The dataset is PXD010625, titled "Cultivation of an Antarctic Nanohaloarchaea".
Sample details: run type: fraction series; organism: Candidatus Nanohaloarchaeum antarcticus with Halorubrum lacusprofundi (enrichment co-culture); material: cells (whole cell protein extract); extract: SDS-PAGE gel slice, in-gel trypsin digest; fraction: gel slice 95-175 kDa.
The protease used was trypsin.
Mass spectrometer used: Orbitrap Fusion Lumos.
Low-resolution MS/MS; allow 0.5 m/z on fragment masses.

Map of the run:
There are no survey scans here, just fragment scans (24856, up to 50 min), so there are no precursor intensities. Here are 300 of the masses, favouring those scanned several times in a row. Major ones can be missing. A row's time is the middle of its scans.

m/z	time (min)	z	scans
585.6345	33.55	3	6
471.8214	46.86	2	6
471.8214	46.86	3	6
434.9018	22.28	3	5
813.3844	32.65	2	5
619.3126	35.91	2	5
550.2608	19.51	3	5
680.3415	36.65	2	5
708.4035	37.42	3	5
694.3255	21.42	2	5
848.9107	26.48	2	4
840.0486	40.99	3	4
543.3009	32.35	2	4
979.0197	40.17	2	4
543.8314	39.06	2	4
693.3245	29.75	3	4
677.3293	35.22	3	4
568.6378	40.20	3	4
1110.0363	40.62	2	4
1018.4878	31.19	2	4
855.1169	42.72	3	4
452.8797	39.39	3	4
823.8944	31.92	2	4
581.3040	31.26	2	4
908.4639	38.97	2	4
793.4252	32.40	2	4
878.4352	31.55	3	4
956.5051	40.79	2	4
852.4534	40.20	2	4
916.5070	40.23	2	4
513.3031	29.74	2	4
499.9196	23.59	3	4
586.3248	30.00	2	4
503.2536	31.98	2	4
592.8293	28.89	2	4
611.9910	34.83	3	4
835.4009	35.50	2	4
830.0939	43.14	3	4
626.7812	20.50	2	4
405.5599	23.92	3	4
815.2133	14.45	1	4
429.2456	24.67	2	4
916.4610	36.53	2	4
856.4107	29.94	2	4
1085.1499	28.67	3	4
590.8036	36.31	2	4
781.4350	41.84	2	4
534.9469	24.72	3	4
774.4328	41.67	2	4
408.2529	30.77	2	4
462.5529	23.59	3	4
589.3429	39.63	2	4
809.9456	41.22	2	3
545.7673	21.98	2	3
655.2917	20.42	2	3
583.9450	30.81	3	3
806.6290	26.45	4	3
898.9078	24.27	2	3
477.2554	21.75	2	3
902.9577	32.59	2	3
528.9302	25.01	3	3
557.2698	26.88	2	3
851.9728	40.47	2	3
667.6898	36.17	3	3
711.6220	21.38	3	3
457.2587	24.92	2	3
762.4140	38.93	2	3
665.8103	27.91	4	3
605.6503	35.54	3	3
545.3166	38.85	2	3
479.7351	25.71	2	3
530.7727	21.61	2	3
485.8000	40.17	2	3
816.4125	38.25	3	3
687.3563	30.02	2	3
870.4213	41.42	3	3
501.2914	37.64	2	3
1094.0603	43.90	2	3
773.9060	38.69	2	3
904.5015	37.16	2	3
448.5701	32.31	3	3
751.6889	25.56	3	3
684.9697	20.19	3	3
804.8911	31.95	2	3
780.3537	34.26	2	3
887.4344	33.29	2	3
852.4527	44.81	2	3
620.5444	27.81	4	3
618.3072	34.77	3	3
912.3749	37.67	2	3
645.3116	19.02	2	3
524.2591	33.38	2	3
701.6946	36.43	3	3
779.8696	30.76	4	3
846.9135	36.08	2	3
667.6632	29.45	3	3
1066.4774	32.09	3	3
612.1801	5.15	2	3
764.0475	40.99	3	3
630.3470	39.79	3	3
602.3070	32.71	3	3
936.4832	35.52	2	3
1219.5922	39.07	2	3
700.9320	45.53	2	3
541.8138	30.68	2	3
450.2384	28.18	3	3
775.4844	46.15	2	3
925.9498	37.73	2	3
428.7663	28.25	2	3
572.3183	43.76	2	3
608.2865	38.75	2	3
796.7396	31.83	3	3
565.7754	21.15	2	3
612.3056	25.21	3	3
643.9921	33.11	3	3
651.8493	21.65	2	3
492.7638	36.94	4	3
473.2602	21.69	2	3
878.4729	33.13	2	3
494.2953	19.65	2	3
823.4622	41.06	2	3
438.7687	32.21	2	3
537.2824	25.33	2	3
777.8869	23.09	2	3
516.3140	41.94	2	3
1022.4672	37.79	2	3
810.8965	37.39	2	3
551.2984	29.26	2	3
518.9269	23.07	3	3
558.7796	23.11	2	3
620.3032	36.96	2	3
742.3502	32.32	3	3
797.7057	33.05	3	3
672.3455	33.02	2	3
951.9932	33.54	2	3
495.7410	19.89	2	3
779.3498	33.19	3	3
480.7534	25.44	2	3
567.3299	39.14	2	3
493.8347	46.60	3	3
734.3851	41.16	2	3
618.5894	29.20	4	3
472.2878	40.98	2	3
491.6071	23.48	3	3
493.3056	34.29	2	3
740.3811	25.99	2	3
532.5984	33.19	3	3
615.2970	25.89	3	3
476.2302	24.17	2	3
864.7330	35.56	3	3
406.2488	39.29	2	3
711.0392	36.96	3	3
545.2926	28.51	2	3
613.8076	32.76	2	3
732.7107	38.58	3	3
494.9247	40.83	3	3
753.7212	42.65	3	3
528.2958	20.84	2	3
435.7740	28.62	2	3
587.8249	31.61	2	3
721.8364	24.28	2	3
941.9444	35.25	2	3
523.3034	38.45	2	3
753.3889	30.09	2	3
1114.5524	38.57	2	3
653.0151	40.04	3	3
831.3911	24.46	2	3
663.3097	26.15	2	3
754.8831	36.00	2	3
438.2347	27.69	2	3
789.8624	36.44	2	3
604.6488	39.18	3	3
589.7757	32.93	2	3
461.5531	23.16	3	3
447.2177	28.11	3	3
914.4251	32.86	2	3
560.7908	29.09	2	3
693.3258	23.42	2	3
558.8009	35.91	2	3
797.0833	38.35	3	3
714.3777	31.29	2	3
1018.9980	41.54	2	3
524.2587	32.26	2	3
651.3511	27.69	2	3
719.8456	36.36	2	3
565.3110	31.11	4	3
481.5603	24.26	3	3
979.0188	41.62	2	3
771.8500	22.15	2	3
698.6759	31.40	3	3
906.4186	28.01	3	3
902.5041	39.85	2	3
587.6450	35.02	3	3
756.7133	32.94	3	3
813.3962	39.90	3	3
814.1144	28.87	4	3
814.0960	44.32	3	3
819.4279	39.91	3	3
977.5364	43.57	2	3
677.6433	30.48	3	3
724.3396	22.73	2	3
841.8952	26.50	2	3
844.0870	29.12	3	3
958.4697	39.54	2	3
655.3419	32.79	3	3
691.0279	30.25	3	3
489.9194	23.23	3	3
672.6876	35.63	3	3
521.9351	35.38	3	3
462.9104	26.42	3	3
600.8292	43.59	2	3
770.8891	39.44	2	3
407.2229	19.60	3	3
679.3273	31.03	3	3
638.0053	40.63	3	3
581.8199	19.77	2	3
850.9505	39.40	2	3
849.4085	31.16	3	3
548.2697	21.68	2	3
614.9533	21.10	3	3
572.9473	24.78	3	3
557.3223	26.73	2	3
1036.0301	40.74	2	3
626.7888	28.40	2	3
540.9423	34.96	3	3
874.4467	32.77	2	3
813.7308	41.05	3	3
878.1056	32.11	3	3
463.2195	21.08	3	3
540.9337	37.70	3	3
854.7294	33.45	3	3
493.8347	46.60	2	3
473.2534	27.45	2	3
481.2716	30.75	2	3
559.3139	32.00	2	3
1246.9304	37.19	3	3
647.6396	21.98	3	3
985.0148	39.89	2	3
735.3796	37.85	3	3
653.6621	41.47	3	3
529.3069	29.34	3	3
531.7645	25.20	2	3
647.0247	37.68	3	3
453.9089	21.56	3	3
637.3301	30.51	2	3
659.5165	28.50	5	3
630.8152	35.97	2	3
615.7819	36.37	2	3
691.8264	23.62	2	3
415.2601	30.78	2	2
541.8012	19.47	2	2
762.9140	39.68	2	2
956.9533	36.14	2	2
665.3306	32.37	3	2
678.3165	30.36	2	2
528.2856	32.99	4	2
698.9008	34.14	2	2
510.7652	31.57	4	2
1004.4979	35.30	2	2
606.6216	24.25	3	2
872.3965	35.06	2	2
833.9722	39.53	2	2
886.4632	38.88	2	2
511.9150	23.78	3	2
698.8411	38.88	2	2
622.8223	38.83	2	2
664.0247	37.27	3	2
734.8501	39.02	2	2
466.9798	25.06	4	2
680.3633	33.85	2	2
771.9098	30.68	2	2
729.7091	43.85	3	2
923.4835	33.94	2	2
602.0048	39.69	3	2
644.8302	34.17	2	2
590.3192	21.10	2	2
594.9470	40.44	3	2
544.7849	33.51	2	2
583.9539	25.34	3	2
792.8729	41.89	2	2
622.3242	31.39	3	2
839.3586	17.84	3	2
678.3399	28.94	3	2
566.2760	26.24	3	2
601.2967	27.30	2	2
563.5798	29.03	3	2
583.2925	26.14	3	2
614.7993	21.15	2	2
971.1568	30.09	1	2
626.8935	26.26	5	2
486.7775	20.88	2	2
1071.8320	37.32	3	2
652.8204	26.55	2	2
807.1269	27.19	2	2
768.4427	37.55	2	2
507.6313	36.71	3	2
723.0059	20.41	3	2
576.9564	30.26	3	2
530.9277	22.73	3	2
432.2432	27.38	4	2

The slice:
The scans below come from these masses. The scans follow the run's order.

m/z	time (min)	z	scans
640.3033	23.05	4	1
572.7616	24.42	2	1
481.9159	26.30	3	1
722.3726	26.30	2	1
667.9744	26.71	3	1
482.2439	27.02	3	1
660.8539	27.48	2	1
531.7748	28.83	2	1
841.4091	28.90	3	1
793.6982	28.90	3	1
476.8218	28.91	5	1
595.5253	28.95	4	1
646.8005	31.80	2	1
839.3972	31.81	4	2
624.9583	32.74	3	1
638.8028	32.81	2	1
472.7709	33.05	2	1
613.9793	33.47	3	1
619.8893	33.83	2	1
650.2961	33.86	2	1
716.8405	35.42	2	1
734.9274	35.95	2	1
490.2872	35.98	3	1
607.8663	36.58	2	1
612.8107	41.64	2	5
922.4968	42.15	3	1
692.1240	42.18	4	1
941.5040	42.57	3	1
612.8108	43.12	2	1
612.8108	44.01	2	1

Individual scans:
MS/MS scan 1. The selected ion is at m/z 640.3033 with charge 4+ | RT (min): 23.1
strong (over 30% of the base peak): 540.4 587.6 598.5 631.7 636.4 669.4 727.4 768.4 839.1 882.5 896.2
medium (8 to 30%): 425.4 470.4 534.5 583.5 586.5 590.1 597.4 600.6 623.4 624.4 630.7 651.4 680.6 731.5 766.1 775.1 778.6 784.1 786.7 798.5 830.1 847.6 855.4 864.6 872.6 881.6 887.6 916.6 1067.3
Top hit: REALQEAGM(+15.99)DKDTSQNVEDIHR, confident, 99%
Peak annotations: 425.4 (y3), 540.4 (y4), 669.4 (y5), 768.4 (y6), 882.5 (y7), 916.6 (y16²⁺), 470.4 (b4), 598.5 (b5), 727.4 (b6), 798.5 (b7), 855.4 (b8), 623.4 (b11²⁺), 731.5 (b13²⁺), 775.1 (b14²⁺), 839.1 (b15²⁺), 896.2 (b16²⁺), 651.4 (y5-H2O), 766.1 (b14-H2O²⁺), 830.1 (b15-H2O²⁺)

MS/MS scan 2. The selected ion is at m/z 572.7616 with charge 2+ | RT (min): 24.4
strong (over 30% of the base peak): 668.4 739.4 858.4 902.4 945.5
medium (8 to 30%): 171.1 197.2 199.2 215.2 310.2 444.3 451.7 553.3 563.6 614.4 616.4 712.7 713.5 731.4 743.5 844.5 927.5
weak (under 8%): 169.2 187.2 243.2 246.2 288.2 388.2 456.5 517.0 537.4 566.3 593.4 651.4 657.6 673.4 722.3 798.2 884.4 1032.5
Top hit: EIYADNEYK, probable, 95%
Peak annotations: 310.2 (y2), 553.3 (y4), 668.4 (y5), 739.4 (y6), 902.4 (y7), 451.7 (y7²⁺), 243.2 (b2), 651.4 (y5-NH3), 722.3 (y6-NH3), 884.4 (y7-H2O), 388.2 (b3-H2O), 215.2 (a2), 563.6 (precursor-H2O²⁺)

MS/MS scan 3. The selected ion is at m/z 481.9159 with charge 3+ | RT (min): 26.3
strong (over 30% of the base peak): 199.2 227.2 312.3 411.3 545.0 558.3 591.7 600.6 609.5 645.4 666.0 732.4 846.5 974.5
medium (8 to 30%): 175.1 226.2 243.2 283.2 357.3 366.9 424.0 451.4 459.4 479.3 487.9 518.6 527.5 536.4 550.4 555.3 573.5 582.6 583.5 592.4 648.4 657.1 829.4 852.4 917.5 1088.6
Top hit: LLENGANSSFVHR, confident, 99%
Peak annotations: 175.1 (y1), 312.3 (y2), 411.3 (y3), 558.3 (y4), 645.4 (y5), 732.4 (y6), 366.9 (y6²⁺), 846.5 (y7), 424.0 (y7²⁺), 283.2 (y7³⁺), 917.5 (y8), 459.4 (y8²⁺), 974.5 (y9), 487.9 (y9²⁺), 1088.6 (y10), 545.0 (y10²⁺), 609.5 (y11²⁺), 666.0 (y12²⁺), 227.2 (b2), 829.4 (y7-NH3), 199.2 (a2)

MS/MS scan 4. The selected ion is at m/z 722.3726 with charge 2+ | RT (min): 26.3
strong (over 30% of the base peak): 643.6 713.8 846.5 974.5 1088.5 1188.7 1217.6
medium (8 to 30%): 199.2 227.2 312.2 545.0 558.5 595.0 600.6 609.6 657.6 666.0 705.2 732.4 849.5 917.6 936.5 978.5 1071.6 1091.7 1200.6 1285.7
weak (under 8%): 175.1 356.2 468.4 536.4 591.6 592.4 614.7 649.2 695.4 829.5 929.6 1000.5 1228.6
The same neutral mass as scan 3, in a different charge state and at about the same time. The peaks in common include that scan's y6, y7, y8, y9, y10, y10²⁺, y11²⁺ and y12²⁺.
Top hit: LLENGANSSFVHR, confident, 99%
Peak annotations: 175.1 (y1), 312.2 (y2), 558.5 (y4), 732.4 (y6), 846.5 (y7), 917.6 (y8), 974.5 (y9), 1088.5 (y10), 545.0 (y10²⁺), 1217.6 (y11), 609.6 (y11²⁺), 666.0 (y12²⁺), 227.2 (b2), 356.2 (b3), 829.5 (y7-NH3), 1071.6 (y10-NH3), 1200.6 (y11-NH3), 695.4 (b7-NH3), 199.2 (a2), 713.8 (precursor-H2O²⁺)

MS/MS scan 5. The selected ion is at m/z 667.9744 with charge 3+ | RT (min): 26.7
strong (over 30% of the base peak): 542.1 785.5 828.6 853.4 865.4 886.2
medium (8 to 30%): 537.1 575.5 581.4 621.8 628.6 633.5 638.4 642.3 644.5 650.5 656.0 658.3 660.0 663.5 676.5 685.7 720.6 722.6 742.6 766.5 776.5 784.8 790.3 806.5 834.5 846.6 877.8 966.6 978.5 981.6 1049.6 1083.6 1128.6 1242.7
Top hit: AC(+57.02)DGDLQNFKSQGAAYTR, confident, 99%
Peak annotations: 581.4 (y5), 638.4 (y6), 766.5 (y7), 853.4 (y8), 981.6 (y9), 1128.6 (y10), 1242.7 (y11), 621.8 (y11²⁺), 742.6 (y13²⁺), 828.6 (y15²⁺), 886.2 (y16²⁺), 644.5 (y17³⁺), 575.5 (b10²⁺)

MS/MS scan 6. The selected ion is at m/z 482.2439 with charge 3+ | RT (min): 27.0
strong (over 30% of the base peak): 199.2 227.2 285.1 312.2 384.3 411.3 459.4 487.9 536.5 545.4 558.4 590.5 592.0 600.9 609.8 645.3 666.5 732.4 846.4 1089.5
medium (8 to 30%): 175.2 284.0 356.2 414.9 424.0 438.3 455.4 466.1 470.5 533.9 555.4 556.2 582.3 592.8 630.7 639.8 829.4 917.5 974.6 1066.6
Against scan 4, this peptide measures about 0.98 Da heavier. Recurring here: that scan's y4, y6, y7, y8, y9, y10²⁺, y11²⁺ and y12²⁺.
Top hit: LLEN(+0.98)GANSSFVHR, confident, 98%
Peak annotations: 175.2 (y1), 312.2 (y2), 411.3 (y3), 558.4 (y4), 645.3 (y5), 732.4 (y6), 846.4 (y7), 424.0 (y7²⁺), 917.5 (y8), 459.4 (y8²⁺), 974.6 (y9), 487.9 (y9²⁺), 1089.5 (y10), 545.4 (y10²⁺), 609.8 (y11²⁺), 666.5 (y12²⁺), 227.2 (b2), 356.2 (b3), 829.4 (y7-NH3), 414.9 (y7-H2O²⁺), 582.3 (b6-NH3), 199.2 (a2)

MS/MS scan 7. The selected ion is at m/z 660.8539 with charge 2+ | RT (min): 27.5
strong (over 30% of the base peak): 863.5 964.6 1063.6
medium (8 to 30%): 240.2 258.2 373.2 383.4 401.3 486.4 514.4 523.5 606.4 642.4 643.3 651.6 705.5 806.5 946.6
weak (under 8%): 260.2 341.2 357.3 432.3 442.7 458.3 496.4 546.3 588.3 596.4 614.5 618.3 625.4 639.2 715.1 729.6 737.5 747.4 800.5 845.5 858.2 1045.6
Top hit: GSIVTGTVSSVDAK, confident, 99%
Peak annotations: 432.3 (y4), 606.4 (y6), 705.5 (y7), 806.5 (y8), 863.5 (y9), 964.6 (y10), 1063.6 (y11), 258.2 (b3), 357.3 (b4), 458.3 (b5), 845.5 (y9-H2O), 946.6 (y10-H2O), 1045.6 (y11-H2O), 523.5 (y11-H2O²⁺), 240.2 (b3-H2O)

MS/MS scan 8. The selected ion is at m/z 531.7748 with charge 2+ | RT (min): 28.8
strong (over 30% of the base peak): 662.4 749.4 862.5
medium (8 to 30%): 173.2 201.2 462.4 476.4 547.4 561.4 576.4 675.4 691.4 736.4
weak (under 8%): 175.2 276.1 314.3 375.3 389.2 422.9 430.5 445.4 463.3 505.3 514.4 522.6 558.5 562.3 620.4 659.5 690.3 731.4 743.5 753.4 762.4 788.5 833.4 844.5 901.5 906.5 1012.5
Top hit: SLTVDSGDIR, probable, 90%
Peak annotations: 175.2 (y1), 547.4 (y5), 662.4 (y6), 862.5 (y8), 201.2 (b2), 743.5 (y7-H2O), 844.5 (y8-H2O), 173.2 (a2)

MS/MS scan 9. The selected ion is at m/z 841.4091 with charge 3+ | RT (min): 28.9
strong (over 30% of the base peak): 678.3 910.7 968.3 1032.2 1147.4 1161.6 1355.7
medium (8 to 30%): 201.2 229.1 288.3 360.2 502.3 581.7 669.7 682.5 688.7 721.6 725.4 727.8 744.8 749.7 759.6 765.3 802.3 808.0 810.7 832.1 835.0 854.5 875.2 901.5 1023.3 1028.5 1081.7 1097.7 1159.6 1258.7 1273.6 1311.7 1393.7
Top hit: VEMVKDAETGETVTLEVDDERR isolated at M+1, probable, 90%
Peak annotations: 288.3 (y4²⁺), 810.7 (y14²⁺), 875.2 (y15²⁺), 910.7 (y16²⁺), 968.3 (y17²⁺), 1032.2 (y18²⁺), 688.7 (y18³⁺), 1081.7 (y19²⁺), 721.6 (y19³⁺), 1147.4 (y20²⁺), 765.3 (y20³⁺), 229.1 (b2), 360.2 (b3), 502.3 (b9²⁺), 201.2 (a2), 802.3 (b15²⁺ or y21-H2O³⁺), 901.5 (y7-NH3 or y16-H2O²⁺)

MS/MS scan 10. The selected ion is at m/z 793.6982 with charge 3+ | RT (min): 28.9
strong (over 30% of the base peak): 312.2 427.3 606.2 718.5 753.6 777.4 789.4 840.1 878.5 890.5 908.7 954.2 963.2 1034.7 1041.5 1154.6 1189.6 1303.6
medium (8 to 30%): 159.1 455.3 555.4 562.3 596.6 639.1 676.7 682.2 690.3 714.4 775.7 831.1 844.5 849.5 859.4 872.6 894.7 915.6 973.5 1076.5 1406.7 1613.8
Top hit: IGFHPEYESENWTAYKDHR, confident, 99%
Peak annotations: 312.2 (y2), 427.3 (y3), 555.4 (y4), 718.5 (y5), 789.4 (y6), 890.5 (y7), 1076.5 (y8), 1406.7 (y11), 963.2 (y15²⁺), 455.3 (b4), 844.5 (b7), 973.5 (b8), 1189.6 (b10), 1303.6 (b11), 1034.7 (b17²⁺), 690.3 (b17³⁺), 159.1 (W immonium)

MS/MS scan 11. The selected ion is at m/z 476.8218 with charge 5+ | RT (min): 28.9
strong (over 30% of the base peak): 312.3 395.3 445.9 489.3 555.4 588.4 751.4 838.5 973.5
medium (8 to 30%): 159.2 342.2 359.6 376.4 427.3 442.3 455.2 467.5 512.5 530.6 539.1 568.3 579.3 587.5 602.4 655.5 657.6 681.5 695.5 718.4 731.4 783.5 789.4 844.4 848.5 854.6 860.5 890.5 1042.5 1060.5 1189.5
Top hit: IGFHPEYESENWTAYKDHR isolated at M+1, confident, 99%
Peak annotations: 312.3 (y2), 555.4 (y4), 718.4 (y5), 789.4 (y6), 395.3 (y6²⁺), 890.5 (y7), 445.9 (y7²⁺), 539.1 (y8²⁺), 455.2 (b4), 681.5 (b6), 844.4 (b7), 973.5 (b8), 1060.5 (b9), 1189.5 (b10), 1042.5 (b9-H2O), 427.3 (y3 or a4), 159.2 (W immonium)

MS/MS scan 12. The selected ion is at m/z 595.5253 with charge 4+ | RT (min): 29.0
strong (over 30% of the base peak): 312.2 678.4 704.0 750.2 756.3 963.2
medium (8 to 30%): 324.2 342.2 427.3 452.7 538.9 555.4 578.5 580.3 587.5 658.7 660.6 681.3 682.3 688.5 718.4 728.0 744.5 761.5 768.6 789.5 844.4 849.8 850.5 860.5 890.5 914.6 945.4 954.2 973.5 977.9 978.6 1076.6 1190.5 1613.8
Same neutral mass as scan 10, in a different charge state and at about the same time. Recurring here: scan 10's b8, y2, y4, y5, y6, y7, y8 and y15²⁺.
Top hit: IGFHPEYESENWTAYKDHR, confident, 99%
Peak annotations: 312.2 (y2), 555.4 (y4), 718.4 (y5), 789.5 (y6), 890.5 (y7), 1076.6 (y8), 538.9 (y8²⁺), 1190.5 (y9), 660.6 (y10²⁺), 704.0 (y11²⁺), 768.6 (y12²⁺), 849.8 (y13²⁺), 914.6 (y14²⁺), 963.2 (y15²⁺), 756.3 (y18³⁺), 681.3 (b6), 844.4 (b7), 973.5 (b8), 750.2 (y18-H2O³⁺), 427.3 (y3 or a4)

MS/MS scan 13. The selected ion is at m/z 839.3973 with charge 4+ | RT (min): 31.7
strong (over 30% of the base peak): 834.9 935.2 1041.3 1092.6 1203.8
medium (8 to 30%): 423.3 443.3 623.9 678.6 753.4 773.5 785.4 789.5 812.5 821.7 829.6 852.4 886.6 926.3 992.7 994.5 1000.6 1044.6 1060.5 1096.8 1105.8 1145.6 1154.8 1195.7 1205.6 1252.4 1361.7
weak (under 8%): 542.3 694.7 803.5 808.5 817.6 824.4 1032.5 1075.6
Top hit: M(+15.99)YPETDVPPVEPDPSDVDRPELLDEKAER, confident, 99%
Peak annotations: 678.6 (y11²⁺), 785.4 (y13²⁺), 886.6 (y15²⁺), 935.2 (y16²⁺), 623.9 (y16³⁺), 992.7 (y17²⁺), 1041.3 (y18²⁺), 694.7 (y18³⁺), 1105.8 (y19²⁺), 1203.8 (y21²⁺), 1252.4 (y22²⁺), 753.4 (b6), 852.4 (b7), 1145.6 (b10), 1000.6 (b18²⁺), 824.4 (a7), 834.9 (precursor-H2O⁴⁺)

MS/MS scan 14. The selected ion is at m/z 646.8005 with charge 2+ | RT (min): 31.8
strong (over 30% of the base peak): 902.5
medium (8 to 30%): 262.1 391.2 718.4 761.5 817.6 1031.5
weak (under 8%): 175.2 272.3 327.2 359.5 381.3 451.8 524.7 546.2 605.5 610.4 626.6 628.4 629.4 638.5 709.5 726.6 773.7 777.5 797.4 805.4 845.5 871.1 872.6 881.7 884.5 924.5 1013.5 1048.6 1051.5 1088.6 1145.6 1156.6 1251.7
Top hit: M(+15.99)NEPSPFDAIR, confident, 99%
Peak annotations: 175.2 (y1), 718.4 (y6), 805.4 (y7), 902.5 (y8), 451.8 (y8²⁺), 1031.5 (y9), 1145.6 (y10), 262.1 (b2), 391.2 (b3), 884.5 (y8-H2O), 1013.5 (y9-H2O)

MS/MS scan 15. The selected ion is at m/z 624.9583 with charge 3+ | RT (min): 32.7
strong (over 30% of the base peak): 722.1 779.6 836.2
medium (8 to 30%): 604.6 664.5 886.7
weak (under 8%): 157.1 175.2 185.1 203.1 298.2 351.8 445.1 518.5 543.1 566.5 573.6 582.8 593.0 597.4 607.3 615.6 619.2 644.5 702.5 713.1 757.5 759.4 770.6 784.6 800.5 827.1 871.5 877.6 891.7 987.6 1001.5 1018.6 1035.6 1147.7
Top hit: TTLDDYEFADELRER, confident, 99%
Peak annotations: 573.6 (y4), 702.5 (y5), 351.8 (y5²⁺), 1035.6 (y8), 518.5 (y8²⁺), 582.8 (y9²⁺), 664.5 (y10²⁺), 722.1 (y11²⁺), 779.6 (y12²⁺), 836.2 (y13²⁺), 886.7 (y14²⁺), 203.1 (b2), 157.1 (y1-H2O), 800.5 (y6-NH3), 871.5 (y7-NH3), 1018.6 (y8-NH3), 1147.7 (y9-NH3), 827.1 (y13-H2O²⁺), 877.6 (y14-H2O²⁺), 185.1 (b2-H2O), 298.2 (b3-H2O), 619.2 (precursor-H2O³⁺)

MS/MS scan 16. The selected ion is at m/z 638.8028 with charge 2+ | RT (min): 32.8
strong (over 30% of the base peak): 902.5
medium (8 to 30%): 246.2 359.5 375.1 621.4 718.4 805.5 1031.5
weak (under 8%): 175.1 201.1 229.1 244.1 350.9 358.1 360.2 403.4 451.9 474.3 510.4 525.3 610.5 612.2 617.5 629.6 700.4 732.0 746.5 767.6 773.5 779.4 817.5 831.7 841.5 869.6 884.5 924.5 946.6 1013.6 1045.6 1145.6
Against scan 14, this peptide measures about 16.00 Da lighter. The peaks in common include scan 14's y1, y6, y7, y8, y8²⁺, y9 and y10. Moved by the same mass: scan 14's b2 to 246.2, b3 to 375.1.
Top hit: MNEPSPFDAIR, confident, 99%
Peak annotations: 175.1 (y1), 474.3 (y4), 621.4 (y5), 718.4 (y6), 805.5 (y7), 403.4 (y7²⁺), 902.5 (y8), 451.9 (y8²⁺), 1031.5 (y9), 1145.6 (y10), 246.2 (b2), 375.1 (b3), 700.4 (y6-H2O), 884.5 (y8-H2O), 1013.6 (y9-H2O), 229.1 (b2-NH3), 358.1 (b3-NH3), 359.5 (y6²⁺ or y3)

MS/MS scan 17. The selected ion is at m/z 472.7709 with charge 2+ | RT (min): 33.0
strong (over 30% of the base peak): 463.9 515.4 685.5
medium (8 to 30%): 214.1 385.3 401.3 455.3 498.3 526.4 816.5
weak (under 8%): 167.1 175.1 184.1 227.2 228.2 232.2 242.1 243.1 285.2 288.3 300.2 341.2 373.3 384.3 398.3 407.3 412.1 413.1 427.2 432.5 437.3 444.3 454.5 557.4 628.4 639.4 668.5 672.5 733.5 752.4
Top hit: QMGINLLR, confident, 99%
Peak annotations: 175.1 (y1), 288.3 (y2), 401.3 (y3), 515.4 (y4), 628.4 (y5), 685.5 (y6), 816.5 (y7), 384.3 (y3-NH3), 498.3 (y4-NH3), 668.5 (y6-NH3), 242.1 (b2-H2O), 300.2 (b3-NH3), 413.1 (b4-NH3), 526.4 (b5-H2O), 639.4 (b6-H2O), 752.4 (b7-H2O), 232.2 (a2), 463.9 (precursor-H2O²⁺)

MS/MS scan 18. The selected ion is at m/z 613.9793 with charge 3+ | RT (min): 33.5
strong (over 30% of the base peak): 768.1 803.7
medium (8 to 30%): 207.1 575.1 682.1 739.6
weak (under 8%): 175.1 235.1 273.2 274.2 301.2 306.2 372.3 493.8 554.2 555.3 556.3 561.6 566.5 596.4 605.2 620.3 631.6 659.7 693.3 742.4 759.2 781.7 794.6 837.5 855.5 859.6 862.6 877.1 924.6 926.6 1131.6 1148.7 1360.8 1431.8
Top hit: SFAGDTLPTTFREIER, confident, 99%
Peak annotations: 1148.7 (y9), 575.1 (y9²⁺), 631.6 (y10²⁺), 682.1 (y11²⁺), 739.6 (y12²⁺), 768.1 (y13²⁺), 803.7 (y14²⁺), 235.1 (b2), 1131.6 (y9-NH3), 759.2 (y13-H2O²⁺), 794.6 (y14-H2O²⁺), 207.1 (a2)

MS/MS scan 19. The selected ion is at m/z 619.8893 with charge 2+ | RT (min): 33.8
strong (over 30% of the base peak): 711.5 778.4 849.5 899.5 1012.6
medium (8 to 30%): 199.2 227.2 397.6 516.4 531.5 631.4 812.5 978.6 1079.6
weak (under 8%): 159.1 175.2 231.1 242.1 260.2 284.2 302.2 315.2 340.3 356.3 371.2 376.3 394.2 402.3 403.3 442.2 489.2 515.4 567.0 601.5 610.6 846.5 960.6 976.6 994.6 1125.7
Top hit: IILSTPVLSPAK, confident, 99%
Peak annotations: 315.2 (y3), 402.3 (y4), 515.4 (y5), 711.5 (y7), 356.3 (y7²⁺), 812.5 (y8), 899.5 (y9), 1012.6 (y10), 1125.7 (y11), 227.2 (b2), 340.3 (b3), 994.6 (y10-H2O), 199.2 (a2)

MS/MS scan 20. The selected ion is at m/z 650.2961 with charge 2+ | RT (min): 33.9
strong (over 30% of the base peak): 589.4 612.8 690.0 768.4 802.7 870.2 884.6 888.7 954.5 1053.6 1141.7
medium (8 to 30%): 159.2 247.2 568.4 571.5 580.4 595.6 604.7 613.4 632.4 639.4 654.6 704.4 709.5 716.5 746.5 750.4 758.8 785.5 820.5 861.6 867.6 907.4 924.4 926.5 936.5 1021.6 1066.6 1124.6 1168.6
Top hit: EHATEAEWVDI, confident, 99%
Peak annotations: 247.2 (y2), 568.4 (b5), 639.4 (b6), 768.4 (b7), 954.5 (b8), 1053.6 (b9), 1168.6 (b10), 750.4 (b7-H2O), 936.5 (b8-H2O), 926.5 (a8), 159.2 (W immonium)

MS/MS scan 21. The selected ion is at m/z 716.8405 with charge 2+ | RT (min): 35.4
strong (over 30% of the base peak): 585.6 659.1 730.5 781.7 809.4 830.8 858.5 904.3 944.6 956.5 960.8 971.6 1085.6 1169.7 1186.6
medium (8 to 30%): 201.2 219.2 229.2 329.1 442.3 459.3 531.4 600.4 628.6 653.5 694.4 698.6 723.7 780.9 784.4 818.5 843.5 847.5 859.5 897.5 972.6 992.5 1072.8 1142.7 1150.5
Top hit: unknown

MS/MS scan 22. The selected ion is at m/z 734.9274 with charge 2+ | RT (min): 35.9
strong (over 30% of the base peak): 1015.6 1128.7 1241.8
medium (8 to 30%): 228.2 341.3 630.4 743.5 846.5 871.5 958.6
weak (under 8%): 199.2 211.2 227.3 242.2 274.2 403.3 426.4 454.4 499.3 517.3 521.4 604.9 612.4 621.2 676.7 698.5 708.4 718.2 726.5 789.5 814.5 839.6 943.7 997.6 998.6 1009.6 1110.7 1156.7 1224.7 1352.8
Top hit: VQLLGSGAILNEVR, confident, 99%
Peak annotations: 274.2 (y2), 403.3 (y3), 517.3 (y4), 630.4 (y5), 743.5 (y6), 814.5 (y7), 871.5 (y8), 958.6 (y9), 1015.6 (y10), 1128.7 (y11), 1241.8 (y12), 228.2 (b2), 341.3 (b3), 454.4 (b4), 839.6 (b9), 499.3 (y4-H2O), 997.6 (y10-H2O), 1110.7 (y11-H2O), 1224.7 (y12-NH3), 1352.8 (y13-NH3), 211.2 (b2-NH3), 708.4 (b8-H2O), 426.4 (a4), 698.5 (a8)

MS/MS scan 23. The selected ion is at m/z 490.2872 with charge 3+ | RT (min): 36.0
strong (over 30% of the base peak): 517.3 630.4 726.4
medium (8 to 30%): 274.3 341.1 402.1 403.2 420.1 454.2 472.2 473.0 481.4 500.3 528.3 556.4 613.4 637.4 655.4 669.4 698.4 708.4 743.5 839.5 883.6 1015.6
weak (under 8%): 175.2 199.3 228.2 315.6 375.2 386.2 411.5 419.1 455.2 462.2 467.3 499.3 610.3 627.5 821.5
The same neutral mass as scan 22, at another charge and at about the same time. The peaks in common include that scan's b4, b9, y2, y3, y4, y5, y6 and y10.
Top hit: VQLLGSGAILNEVR, confident, 99%
Peak annotations: 175.2 (y1), 274.3 (y2), 403.2 (y3), 517.3 (y4), 630.4 (y5), 743.5 (y6), 1015.6 (y10), 228.2 (b2), 454.2 (b4), 655.4 (b7), 726.4 (b8), 839.5 (b9), 386.2 (y3-NH3), 500.3 (y4-NH3), 613.4 (y5-NH3), 637.4 (b7-H2O), 708.4 (b8-H2O), 821.5 (b9-H2O), 411.5 (b9-H2O²⁺)

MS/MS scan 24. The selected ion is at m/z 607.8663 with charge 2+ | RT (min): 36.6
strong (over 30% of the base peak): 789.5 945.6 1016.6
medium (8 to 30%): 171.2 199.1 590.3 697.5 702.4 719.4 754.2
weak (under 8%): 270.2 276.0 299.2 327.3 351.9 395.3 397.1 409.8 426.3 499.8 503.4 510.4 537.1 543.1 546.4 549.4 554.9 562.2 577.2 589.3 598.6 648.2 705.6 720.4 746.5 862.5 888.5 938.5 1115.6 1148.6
Top hit: VVAGVSPVAFLR, confident, 99%
Peak annotations: 702.4 (y6), 351.9 (y6²⁺), 789.5 (y7), 395.3 (y7²⁺), 888.5 (y8), 945.6 (y9), 1016.6 (y10), 1115.6 (y11), 199.1 (b2), 327.3 (b4), 426.3 (b5), 499.8 (y10-H2O²⁺), 171.2 (a2), 299.2 (a4)

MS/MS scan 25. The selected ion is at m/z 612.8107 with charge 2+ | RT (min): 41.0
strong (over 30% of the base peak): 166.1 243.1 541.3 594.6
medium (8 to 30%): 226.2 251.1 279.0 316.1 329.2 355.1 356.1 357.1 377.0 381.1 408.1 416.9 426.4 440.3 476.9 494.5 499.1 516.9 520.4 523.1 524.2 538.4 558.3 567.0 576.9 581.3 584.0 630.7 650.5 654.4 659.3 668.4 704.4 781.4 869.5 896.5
Top hit: LELPQSIDYF, probable, 95%
Peak annotations: 166.1 (y1), 329.2 (y2), 869.5 (y7), 243.1 (b2), 356.1 (b3), 581.3 (b5), 668.4 (b6), 781.4 (b7), 896.5 (b8), 650.5 (b6-H2O)

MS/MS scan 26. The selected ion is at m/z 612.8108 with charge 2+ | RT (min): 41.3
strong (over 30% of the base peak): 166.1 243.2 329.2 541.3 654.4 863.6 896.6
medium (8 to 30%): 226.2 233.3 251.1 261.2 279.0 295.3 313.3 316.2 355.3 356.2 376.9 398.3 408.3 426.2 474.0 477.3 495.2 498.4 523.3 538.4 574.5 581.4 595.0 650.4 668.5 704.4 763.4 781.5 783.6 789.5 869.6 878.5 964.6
The same precursor as scan 25 and at about the same time. Shared peaks include that scan's b3, b5, b6, b7, b8, y1, y2 and y7.
Top hit: LELPQSIDYF, confident, 98%
Peak annotations: 166.1 (y1), 329.2 (y2), 869.6 (y7), 243.2 (b2), 356.2 (b3), 581.4 (b5), 668.5 (b6), 781.5 (b7), 896.6 (b8), 426.2 (y3-H2O), 650.4 (b6-H2O), 763.4 (b7-H2O), 878.5 (b8-H2O)

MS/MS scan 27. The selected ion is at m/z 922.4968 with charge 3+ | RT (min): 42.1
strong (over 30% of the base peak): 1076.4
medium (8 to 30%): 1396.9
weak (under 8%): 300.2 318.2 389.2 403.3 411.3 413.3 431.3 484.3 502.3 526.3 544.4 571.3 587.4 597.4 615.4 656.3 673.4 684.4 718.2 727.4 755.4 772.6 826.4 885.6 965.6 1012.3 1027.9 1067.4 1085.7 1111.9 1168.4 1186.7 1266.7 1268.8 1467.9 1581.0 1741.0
Top hit: TTDILAPPTDC(+57.02)LAPITAELVEAGLRK, confident, 98%
Peak annotations: 673.4 (y6), 772.6 (y7), 885.6 (y8), 1085.7 (y10), 1186.7 (y11), 1396.9 (y13), 1467.9 (y14), 1581.0 (y15), 1741.0 (y16), 1027.9 (y19²⁺), 1076.4 (y20²⁺), 718.2 (y20³⁺), 318.2 (b3), 431.3 (b4), 615.4 (b6), 755.4 (y7-NH3), 597.4 (b6-H2O)

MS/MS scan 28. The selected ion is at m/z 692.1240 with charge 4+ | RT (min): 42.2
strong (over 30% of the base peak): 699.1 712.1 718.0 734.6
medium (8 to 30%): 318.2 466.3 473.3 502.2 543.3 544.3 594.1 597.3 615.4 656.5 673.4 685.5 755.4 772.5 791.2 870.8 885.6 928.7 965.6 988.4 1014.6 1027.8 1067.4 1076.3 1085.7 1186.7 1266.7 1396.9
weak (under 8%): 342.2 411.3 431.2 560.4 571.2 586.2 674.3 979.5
Same neutral mass as scan 27, in a different charge state and at about the same time. The peaks in common include scan 27's y7, y8, y10, y11, y13, y19²⁺, y20²⁺ and y20³⁺.
Top hit: TTDILAPPTDC(+57.02)LAPITAELVEAGLRK, confident, 99%
Peak annotations: 473.3 (y4), 673.4 (y6), 772.5 (y7), 885.6 (y8), 1014.6 (y9), 1085.7 (y10), 543.3 (y10²⁺), 1186.7 (y11), 594.1 (y11²⁺), 1396.9 (y13), 699.1 (y13²⁺), 466.3 (y13³⁺), 734.6 (y14²⁺), 791.2 (y15²⁺), 928.7 (y17²⁺), 979.5 (y18²⁺), 1027.8 (y19²⁺), 1076.3 (y20²⁺), 718.0 (y20³⁺), 318.2 (b3), 431.2 (b4), 615.4 (b6), 656.5 (y6-NH3), 597.3 (b6-H2O), 544.3 (y5 or b5), 685.5 (b13²⁺ or y19³⁺), 674.3 (y6 iso1)

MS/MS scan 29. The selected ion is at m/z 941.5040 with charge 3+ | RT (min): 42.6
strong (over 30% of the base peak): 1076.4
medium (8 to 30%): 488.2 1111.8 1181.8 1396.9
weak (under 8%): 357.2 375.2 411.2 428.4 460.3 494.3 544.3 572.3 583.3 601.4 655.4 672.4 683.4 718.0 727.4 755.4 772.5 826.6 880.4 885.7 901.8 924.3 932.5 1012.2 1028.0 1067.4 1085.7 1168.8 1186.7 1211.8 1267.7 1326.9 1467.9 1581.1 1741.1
Compared with scan 27, this peptide measures about 57.02 Da heavier. The peaks in common include that scan's y10, y11, y13, y14, y15, y16, y20²⁺ and y20³⁺. Moved by the same mass: that scan's b3 to 375.2, b4 to 488.2, b6 to 672.4.
Top hit: (+57.02)-TTDILAPPTDC(+57.02)LAPITAELVEAGLRK, possible, 55%; alternatively TTD(+57.02)ILAPPTDC(+57.02)LAPITAELVEAGLRK, unlikely, 15%; alternatively other, unlikely, 30%
The peaks do not settle the modification site.
Peak annotations (best match): 544.3 (y5), 772.5 (y7), 885.7 (y8), 1085.7 (y10), 1186.7 (y11), 1396.9 (y13), 1467.9 (y14), 1581.1 (y15), 1741.1 (y16), 1076.4 (y20²⁺), 718.0 (y20³⁺), 1111.8 (y21²⁺), 375.2 (b3), 488.2 (b4), 601.4 (b5), 672.4 (b6), 755.4 (y7-NH3), 1168.8 (y11-H2O), 357.2 (b3-H2O), 583.3 (b5-H2O)

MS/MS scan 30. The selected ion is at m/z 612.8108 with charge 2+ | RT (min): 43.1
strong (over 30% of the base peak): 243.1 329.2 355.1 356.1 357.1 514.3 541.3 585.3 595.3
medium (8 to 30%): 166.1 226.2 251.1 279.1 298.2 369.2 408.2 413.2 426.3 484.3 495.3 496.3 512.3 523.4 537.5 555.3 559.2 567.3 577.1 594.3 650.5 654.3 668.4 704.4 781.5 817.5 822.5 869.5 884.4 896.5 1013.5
The same precursor as scan 26, but 2 min later. Shared peaks include that scan's b2, b6, b7, b8, y1, y2 and y7.
Top hit: LELPQSIDYF, probable, 90%
Peak annotations: 166.1 (y1), 329.2 (y2), 869.5 (y7), 243.1 (b2), 668.4 (b6), 781.5 (b7), 896.5 (b8), 650.5 (b6-H2O)

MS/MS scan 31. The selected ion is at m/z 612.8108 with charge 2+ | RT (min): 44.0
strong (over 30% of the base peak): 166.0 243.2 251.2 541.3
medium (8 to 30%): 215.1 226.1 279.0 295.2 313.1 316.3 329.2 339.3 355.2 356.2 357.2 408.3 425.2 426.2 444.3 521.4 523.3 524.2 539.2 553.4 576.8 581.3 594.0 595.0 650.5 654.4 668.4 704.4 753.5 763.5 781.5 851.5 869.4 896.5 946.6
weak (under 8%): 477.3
The same precursor as scan 26, but 3 min later. Shared peaks include scan 26's b3, b5, b6, b7, b8, y1, y2 and y7.
Top hit: LELPQSIDYF, confident, 98%
Peak annotations: 166.0 (y1), 329.2 (y2), 444.3 (y3), 869.4 (y7), 243.2 (b2), 356.2 (b3), 581.3 (b5), 668.4 (b6), 781.5 (b7), 896.5 (b8), 426.2 (y3-H2O), 539.2 (y4-H2O), 763.5 (b7-H2O), 215.1 (a2), 425.2 (a4), 553.4 (a5), 753.5 (a7)

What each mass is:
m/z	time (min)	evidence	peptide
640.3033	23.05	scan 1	REALQEAGM(+15.99)DKDTSQNVEDIHR
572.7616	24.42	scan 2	EIYADNEYK
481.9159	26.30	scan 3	LLENGANSSFVHR
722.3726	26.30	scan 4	LLENGANSSFVHR
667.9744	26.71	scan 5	AC(+57.02)DGDLQNFKSQGAAYTR
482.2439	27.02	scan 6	LLEN(+0.98)GANSSFVHR
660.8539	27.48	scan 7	GSIVTGTVSSVDAK
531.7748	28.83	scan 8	SLTVDSGDIR
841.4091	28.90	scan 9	VEMVKDAETGETVTLEVDDERR isolated at M+1
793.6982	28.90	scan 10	IGFHPEYESENWTAYKDHR
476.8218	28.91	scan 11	IGFHPEYESENWTAYKDHR isolated at M+1
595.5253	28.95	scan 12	IGFHPEYESENWTAYKDHR
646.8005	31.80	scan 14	M(+15.99)NEPSPFDAIR
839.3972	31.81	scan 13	M(+15.99)YPETDVPPVEPDPSDVDRPELLDEKAER
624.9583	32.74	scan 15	TTLDDYEFADELRER
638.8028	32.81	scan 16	MNEPSPFDAIR
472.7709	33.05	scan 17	QMGINLLR
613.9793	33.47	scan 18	SFAGDTLPTTFREIER
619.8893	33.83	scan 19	IILSTPVLSPAK
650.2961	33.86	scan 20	EHATEAEWVDI
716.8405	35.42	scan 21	unknown
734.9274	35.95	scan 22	VQLLGSGAILNEVR
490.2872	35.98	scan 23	VQLLGSGAILNEVR
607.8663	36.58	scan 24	VVAGVSPVAFLR
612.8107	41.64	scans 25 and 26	LELPQSIDYF
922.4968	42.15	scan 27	TTDILAPPTDC(+57.02)LAPITAELVEAGLRK
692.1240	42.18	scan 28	TTDILAPPTDC(+57.02)LAPITAELVEAGLRK
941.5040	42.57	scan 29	(+57.02)-TTDILAPPTDC(+57.02)LAPITAELVEAGLRK (uncertain)
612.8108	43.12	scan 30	LELPQSIDYF
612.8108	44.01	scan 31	LELPQSIDYF